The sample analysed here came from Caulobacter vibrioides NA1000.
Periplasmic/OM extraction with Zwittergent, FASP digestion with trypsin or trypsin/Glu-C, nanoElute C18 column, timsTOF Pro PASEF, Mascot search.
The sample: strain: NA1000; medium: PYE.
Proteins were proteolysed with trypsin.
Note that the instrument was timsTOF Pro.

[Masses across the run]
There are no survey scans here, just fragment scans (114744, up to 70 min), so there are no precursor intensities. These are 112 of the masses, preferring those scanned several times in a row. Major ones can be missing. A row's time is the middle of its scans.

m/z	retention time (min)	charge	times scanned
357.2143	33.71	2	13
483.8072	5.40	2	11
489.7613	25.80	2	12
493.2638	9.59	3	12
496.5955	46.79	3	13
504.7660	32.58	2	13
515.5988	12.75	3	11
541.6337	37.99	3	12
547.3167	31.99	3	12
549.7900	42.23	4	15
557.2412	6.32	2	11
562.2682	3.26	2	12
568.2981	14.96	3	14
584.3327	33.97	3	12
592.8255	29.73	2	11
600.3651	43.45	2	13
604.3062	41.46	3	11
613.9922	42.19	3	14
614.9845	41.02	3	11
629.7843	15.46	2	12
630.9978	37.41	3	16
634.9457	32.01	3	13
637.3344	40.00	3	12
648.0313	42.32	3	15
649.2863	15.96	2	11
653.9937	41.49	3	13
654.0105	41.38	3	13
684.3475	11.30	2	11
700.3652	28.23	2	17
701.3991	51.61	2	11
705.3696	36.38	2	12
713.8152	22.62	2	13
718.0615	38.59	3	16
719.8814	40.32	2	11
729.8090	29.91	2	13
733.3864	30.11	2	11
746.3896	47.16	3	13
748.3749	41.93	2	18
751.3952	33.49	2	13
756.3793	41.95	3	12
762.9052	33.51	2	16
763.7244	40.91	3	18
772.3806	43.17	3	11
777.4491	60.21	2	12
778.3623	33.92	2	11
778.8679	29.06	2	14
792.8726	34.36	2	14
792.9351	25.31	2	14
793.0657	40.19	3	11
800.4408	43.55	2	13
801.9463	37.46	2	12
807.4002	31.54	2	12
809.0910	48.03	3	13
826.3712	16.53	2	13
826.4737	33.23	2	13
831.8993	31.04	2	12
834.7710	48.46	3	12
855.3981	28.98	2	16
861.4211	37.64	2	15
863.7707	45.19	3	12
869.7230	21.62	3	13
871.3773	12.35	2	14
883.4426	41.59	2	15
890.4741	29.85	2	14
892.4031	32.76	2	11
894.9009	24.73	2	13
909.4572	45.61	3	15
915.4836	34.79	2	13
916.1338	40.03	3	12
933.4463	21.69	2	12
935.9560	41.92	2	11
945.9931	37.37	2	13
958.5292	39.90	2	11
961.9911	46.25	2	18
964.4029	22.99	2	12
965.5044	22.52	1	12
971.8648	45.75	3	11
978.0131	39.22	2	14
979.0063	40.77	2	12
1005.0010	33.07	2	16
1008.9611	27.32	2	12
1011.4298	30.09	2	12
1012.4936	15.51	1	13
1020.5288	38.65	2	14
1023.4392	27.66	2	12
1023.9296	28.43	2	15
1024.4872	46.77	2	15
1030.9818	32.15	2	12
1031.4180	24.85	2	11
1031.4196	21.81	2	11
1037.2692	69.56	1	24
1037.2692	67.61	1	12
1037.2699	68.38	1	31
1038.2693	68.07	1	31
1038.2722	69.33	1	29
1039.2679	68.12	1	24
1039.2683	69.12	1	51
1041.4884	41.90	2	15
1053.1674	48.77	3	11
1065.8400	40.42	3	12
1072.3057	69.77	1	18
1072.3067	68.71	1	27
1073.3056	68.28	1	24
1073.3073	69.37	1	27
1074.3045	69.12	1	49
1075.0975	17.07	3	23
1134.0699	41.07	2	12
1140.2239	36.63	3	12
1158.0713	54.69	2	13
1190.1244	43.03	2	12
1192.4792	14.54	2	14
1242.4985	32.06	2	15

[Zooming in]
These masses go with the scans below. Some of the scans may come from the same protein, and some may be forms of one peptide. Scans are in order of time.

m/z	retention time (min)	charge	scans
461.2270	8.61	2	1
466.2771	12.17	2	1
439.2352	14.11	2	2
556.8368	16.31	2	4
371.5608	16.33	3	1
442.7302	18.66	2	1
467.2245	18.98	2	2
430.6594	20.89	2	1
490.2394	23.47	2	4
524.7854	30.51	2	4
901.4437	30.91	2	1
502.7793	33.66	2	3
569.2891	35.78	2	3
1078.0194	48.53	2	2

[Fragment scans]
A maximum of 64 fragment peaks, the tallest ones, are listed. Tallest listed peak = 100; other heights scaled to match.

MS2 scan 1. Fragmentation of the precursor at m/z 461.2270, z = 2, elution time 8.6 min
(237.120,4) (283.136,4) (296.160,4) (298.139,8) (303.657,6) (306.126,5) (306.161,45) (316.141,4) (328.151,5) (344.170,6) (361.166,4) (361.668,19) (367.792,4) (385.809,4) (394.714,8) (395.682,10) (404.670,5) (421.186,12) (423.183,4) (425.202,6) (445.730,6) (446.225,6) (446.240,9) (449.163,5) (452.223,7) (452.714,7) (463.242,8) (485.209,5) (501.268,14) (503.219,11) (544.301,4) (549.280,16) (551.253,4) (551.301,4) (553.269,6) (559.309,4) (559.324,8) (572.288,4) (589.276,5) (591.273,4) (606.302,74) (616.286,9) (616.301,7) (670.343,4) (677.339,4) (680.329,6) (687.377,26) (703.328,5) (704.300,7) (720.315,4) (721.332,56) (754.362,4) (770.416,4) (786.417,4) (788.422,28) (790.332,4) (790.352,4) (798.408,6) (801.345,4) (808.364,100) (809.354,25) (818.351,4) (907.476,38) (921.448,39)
Labelled peaks: 298.139 is b3-H2O+ | 303.657 is y5++ | 306.161 is y2+ | 361.166 is y6++ | 395.682 is y7-H2O++ | 421.186 is y3+ | 452.223 is p-H2O++ | 452.714 is p-NH3++ | 501.268 is b5+ | 549.280 is y4+ | 589.276 is y5-NH3+ | 606.302 is y5+ | 616.301 is b6+ | 703.328 is y6-H2O+ | 704.300 is y6-NH3+ | 721.332 is y6+ | 790.352 is y7-H2O+ | 808.364 is y7+ | 921.448 is p+
Assignment: LSDGKDMR, 0.99

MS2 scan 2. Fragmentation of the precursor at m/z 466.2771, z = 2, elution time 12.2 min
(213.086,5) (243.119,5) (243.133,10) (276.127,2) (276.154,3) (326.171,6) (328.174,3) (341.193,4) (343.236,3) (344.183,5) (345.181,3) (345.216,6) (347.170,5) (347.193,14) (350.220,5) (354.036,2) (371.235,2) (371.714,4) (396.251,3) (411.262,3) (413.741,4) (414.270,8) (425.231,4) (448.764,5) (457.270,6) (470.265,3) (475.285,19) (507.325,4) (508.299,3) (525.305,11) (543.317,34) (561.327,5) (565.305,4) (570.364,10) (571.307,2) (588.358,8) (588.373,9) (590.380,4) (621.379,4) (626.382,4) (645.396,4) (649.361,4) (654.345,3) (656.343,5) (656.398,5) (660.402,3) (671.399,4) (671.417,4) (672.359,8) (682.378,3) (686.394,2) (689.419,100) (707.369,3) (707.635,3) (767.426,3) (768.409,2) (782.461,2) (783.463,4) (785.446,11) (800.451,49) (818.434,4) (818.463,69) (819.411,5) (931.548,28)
Labelled peaks: 243.133 is b2+ | 276.154 is y2+ | 326.171 is b3-H2O+ | 343.236 is internal TLK | 344.183 is b3+ | 345.216 is y6++ | 347.193 is y3+ | 414.270 is internal TLKA | 457.270 is b4+ | 475.285 is y4+ | 570.364 is y5-H2O+ | 588.373 is y5+ | 656.398 is b6+ | 671.417 is y6-H2O+ | 689.419 is y6+ | 767.426 is b7-H2O+ | 768.409 is b7-NH3+ | 785.446 is b7+ | 800.451 is y7-H2O+ | 818.463 is y7+ | 931.548 is p+
Assignment: IETLKAEK, 0.99

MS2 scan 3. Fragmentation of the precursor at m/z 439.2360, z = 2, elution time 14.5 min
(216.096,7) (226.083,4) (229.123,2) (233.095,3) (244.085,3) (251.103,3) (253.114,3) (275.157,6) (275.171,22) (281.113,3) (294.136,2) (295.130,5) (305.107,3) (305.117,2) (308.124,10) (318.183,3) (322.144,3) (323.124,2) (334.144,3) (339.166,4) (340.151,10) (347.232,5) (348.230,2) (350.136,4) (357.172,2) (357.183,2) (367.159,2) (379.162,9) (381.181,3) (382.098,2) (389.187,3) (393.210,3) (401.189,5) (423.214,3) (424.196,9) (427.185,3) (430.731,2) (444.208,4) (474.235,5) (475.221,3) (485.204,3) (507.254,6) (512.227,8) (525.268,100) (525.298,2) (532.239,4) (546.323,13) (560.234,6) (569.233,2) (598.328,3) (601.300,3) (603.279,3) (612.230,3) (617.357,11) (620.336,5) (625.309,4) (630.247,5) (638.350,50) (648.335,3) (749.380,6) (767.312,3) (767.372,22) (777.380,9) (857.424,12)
Labelled peaks: no assignments
Assignment: unidentified

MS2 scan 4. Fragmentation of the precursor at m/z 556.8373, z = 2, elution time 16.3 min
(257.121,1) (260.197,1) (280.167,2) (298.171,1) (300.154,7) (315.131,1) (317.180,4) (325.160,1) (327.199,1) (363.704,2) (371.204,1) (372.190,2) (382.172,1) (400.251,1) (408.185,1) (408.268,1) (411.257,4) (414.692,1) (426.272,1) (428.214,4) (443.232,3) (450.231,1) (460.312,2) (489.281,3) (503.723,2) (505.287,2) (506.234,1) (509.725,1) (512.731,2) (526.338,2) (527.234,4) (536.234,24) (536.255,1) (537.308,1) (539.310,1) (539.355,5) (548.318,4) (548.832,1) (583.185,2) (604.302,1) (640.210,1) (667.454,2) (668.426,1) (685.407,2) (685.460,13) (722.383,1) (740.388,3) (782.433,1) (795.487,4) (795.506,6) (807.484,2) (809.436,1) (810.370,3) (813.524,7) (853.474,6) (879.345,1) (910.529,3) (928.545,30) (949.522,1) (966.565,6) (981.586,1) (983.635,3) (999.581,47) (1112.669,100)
Labelled peaks: 260.197 is y2+ | 300.154 is b3+ | 315.131 is internal ADQ | 327.199 is internal KPT | 372.190 is internal DQK | 411.257 is internal PTVL | 426.272 is internal KPTV | 428.214 is b4+ | 460.312 is y4+ | 539.355 is y5-H2O+ | 548.318 is p-NH3++ | 667.454 is y6-H2O+ | 668.426 is y6-NH3+ | 685.460 is y6+ | 795.506 is y7-H2O+ | 813.524 is y7+ | 853.474 is b8+ | 910.529 is y8-H2O+ | 928.545 is y8+ | 966.565 is b9+ | 999.581 is y9+ | 1112.669 is p+
Assignment: IADQKPTVLK, 0.99

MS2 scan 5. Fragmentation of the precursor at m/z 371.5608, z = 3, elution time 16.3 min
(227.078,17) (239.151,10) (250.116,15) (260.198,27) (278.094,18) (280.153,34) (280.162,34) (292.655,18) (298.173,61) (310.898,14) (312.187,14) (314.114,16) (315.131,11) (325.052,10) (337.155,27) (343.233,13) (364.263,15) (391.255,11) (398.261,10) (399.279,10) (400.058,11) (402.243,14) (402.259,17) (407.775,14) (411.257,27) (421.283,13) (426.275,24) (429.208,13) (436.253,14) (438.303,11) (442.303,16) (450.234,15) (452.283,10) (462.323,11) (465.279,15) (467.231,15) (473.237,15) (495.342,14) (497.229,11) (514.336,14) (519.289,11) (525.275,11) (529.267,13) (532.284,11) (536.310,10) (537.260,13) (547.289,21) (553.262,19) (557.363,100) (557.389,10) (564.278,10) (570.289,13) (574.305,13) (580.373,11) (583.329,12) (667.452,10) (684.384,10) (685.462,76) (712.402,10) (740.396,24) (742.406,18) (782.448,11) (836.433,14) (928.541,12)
The same neutral mass as scan 4, at another charge and at about the same time. The peaks in common include that scan's y2+, y6+ and y8+.
Labelled peaks: 260.198 is y2+ | 298.173 is internal PTV | 315.131 is internal ADQ | 343.233 is y6++ | 398.261 is y7-H2O++ | 411.257 is internal PTVL | 442.303 is y4-H2O+ | 557.363 is y5+ | 667.452 is y6-H2O+ | 685.462 is y6+ | 928.541 is y8+
Assignment: IADQKPTVLK, 0.90

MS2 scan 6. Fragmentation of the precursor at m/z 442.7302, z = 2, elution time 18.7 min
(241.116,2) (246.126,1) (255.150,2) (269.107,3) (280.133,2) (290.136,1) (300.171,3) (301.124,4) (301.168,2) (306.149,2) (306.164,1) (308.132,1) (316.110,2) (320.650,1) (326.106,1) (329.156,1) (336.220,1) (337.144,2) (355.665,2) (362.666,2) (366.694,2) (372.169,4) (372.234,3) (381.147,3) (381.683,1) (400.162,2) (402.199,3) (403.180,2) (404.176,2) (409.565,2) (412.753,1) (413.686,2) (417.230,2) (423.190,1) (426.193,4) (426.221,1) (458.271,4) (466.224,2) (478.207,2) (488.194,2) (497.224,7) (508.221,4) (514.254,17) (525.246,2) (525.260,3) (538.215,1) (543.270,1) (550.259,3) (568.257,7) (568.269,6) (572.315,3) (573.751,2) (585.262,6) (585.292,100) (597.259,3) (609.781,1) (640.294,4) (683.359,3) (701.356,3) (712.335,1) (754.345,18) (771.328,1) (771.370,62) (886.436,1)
Labelled peaks: 269.107 is internal HM | 300.171 is b2+ | 426.193 is y3-NH3+ | 497.224 is y4-NH3+ | 514.254 is y4+ | 568.269 is y5-NH3+ | 585.292 is y5+ | 754.345 is y6-NH3+ | 771.370 is y6+
Assignment: IWAAHMR, 0.98

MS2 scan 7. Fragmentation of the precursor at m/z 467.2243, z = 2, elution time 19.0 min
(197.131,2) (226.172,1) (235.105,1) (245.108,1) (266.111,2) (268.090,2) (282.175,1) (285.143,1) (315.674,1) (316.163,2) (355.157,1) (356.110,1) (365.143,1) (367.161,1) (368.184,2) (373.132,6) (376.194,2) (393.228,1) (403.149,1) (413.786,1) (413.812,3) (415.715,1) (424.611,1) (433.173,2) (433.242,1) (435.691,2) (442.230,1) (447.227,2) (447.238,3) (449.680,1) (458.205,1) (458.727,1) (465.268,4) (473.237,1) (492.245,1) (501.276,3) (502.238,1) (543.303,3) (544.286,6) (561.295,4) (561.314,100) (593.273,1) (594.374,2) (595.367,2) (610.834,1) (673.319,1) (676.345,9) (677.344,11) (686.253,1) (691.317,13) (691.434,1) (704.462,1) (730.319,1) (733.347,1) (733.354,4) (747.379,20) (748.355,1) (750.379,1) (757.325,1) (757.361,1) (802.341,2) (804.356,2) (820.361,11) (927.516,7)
Labelled peaks: 316.163 is internal PAF | 373.132 is b4+ | 376.194 is y3-NH3+ | 393.228 is y3+ | 447.238 is y4-NH3+ | 544.286 is y5-NH3+ | 561.314 is y5+ | 676.345 is y6+ | 747.379 is y7+
Assignment: DAADPAFAR, 0.99

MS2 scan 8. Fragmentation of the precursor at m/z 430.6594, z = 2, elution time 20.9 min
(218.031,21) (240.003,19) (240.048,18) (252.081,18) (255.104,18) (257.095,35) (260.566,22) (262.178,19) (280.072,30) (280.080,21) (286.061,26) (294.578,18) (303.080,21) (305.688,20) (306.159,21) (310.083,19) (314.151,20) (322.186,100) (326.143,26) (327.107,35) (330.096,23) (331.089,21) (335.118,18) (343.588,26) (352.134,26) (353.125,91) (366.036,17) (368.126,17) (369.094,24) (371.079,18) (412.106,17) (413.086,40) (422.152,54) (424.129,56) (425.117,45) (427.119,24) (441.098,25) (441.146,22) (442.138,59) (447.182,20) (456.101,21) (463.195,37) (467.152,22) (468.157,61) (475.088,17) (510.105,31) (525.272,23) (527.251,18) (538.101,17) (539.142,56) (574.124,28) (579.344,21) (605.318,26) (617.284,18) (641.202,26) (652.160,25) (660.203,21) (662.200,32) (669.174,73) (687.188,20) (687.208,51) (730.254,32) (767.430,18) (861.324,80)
Labelled peaks: no assignments
Assignment: unassigned

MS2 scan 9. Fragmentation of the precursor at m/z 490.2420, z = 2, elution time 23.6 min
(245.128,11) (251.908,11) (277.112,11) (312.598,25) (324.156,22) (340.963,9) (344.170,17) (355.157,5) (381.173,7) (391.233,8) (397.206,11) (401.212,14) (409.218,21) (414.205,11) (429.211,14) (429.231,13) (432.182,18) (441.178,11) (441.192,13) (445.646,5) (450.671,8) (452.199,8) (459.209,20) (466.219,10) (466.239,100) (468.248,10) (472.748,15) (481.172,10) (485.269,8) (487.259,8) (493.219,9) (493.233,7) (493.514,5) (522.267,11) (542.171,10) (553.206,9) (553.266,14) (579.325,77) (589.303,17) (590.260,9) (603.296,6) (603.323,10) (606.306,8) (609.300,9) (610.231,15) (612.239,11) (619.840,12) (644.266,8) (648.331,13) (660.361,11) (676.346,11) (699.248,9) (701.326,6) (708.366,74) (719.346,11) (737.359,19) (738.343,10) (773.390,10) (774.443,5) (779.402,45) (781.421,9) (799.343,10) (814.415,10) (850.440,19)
Labelled peaks: 409.218 is y3+ | 466.239 is y4+ | 553.266 is b6-H2O+ | 579.325 is y5+ | 708.366 is y6+ | 779.402 is y7+ | 850.440 is y8+
Assignment: EAAEIGFSR, 0.90

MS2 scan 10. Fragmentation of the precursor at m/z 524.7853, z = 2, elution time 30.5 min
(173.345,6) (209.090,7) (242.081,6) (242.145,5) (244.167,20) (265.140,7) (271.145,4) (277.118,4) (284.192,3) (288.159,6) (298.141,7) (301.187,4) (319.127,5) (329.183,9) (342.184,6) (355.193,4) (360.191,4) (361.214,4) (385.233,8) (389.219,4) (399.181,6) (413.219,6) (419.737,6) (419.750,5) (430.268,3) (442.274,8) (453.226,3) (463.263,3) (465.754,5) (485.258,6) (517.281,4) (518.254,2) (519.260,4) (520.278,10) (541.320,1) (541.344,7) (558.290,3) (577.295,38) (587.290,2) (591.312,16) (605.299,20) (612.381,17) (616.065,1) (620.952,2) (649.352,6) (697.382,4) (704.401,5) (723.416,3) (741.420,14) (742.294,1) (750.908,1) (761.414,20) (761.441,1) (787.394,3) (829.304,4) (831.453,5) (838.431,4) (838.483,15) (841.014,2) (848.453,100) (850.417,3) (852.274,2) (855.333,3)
Labelled peaks: 244.167 is y2+ | 288.159 is b3+ | 329.183 is internal SGLA | 355.193 is y3-H2O+ | 389.219 is internal GLAF | 465.754 is y9-NH3++ | 520.278 is y4+ | 591.312 is y5+ | 704.401 is y6+ | 761.414 is y7+ | 787.394 is b8-H2O+ | 848.453 is y8+
Assignment: TVSGLAFEPK, 0.99

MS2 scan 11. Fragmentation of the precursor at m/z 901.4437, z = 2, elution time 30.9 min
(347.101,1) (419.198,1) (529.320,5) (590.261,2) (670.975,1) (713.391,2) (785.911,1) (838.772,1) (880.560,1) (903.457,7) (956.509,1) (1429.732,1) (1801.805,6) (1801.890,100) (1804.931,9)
Labelled peaks: 529.320 is y4+ | 785.911 is y15++ | 1801.890 is p+
Assignment: AC(cam)GETVAAIVDADPTRR, 0.60

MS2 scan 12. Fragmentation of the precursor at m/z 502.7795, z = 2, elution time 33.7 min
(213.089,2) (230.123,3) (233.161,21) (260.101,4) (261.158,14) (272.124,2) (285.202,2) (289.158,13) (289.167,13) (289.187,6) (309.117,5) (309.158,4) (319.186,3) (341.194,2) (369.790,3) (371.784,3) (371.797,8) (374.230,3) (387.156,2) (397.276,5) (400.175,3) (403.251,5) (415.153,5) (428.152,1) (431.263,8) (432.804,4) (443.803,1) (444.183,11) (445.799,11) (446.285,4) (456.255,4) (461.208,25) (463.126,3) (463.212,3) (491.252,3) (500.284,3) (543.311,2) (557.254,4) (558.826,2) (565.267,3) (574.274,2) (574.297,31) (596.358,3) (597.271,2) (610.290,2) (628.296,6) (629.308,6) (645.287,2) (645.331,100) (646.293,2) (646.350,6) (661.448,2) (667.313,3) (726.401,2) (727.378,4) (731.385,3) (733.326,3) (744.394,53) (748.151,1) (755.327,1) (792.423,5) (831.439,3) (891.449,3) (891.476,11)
Labelled peaks: 233.161 is a2+ | 261.158 is b2+ | 289.158 is y2+ | 387.156 is y3-NH3+ | 431.263 is b4+ | 444.183 is y4-NH3+ | 461.208 is y4+ | 557.254 is y5-NH3+ | 574.297 is y5+ | 628.296 is y6-NH3+ | 645.331 is y6+ | 726.401 is y7-H2O+ | 727.378 is y7-NH3+ | 744.394 is y7+ | 891.476 is y8+
Assignment: LFVAIGDNR, 0.99

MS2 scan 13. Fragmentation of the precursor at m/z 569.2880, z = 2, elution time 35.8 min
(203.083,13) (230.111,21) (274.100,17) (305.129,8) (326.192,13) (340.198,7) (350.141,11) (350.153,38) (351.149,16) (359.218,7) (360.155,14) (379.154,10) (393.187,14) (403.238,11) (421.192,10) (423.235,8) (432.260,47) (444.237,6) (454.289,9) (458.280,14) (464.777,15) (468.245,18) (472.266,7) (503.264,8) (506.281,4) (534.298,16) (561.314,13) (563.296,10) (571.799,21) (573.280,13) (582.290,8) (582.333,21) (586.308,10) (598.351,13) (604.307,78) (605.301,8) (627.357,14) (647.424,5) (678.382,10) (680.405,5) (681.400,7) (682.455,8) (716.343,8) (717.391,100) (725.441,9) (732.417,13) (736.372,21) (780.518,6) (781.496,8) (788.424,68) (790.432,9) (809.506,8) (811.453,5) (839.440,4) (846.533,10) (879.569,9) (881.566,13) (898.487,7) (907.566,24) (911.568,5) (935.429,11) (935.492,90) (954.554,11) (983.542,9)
Labelled peaks: 203.083 is b2+ | 350.153 is b3+ | 421.192 is b4+ | 432.260 is y4+ | 468.245 is y9++ | 573.280 is b6-H2O+ | 604.307 is y6+ | 717.391 is y7+ | 788.424 is y8+ | 935.492 is y9+
Assignment: AMFALGDGTVR, 0.99

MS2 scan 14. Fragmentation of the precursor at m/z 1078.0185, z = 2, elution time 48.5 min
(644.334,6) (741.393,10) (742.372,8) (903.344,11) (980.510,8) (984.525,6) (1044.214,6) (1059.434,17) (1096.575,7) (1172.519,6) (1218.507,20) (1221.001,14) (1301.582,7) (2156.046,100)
Labelled peaks: 644.334 is y6+ | 741.393 is y7+ | 903.344 is b9+ | 1059.434 is b11+ | 1172.519 is b12+
Assignment: AWGDESGEAGVLEIPDLSGPR, 0.90

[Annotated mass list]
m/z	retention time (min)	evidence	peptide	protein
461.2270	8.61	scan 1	LSDGKDMR	Vegetatible incompatibility protein HET-E-1 (A0A0H3C517)
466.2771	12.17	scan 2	IETLKAEK	Vegetatible incompatibility protein HET-E-1 (A0A0H3C517)
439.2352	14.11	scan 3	unassigned	-
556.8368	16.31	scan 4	IADQKPTVLK	Vegetatible incompatibility protein HET-E-1 (A0A0H3C517)
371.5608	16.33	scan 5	IADQKPTVLK	Vegetatible incompatibility protein HET-E-1 (A0A0H3C517)
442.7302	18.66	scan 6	IWAAHMR	Vegetatible incompatibility protein HET-E-1 (A0A0H3C517)
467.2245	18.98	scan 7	DAADPAFAR	Vegetatible incompatibility protein HET-E-1 (A0A0H3C517)
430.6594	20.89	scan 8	unassigned	-
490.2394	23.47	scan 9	EAAEIGFSR	Vegetatible incompatibility protein HET-E-1 (A0A0H3C517)
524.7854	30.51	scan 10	TVSGLAFEPK	Vegetatible incompatibility protein HET-E-1 (A0A0H3C517)
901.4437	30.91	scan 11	AC(cam)GETVAAIVDADPTRR (uncertain)	perB, if the peptide is right
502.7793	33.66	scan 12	LFVAIGDNR	perB
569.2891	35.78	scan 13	AMFALGDGTVR	Vegetatible incompatibility protein HET-E-1 (A0A0H3C517)
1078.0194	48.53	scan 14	AWGDESGEAGVLEIPDLSGPR	Vegetatible incompatibility protein HET-E-1 (A0A0H3C517)

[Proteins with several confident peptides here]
- Scans 1, 2, 4, 5, 6, 7, 9, 10, 13 and 14: 9 peptides of Vegetatible incompatibility protein HET-E-1 (CCNA_00326, A0A0H3C517). These scans cover residues 20-30, 119-127, 134-143, 162-171, 202-209, 252-260, 285-291, 295-302 and 319-339 of its 343 residues.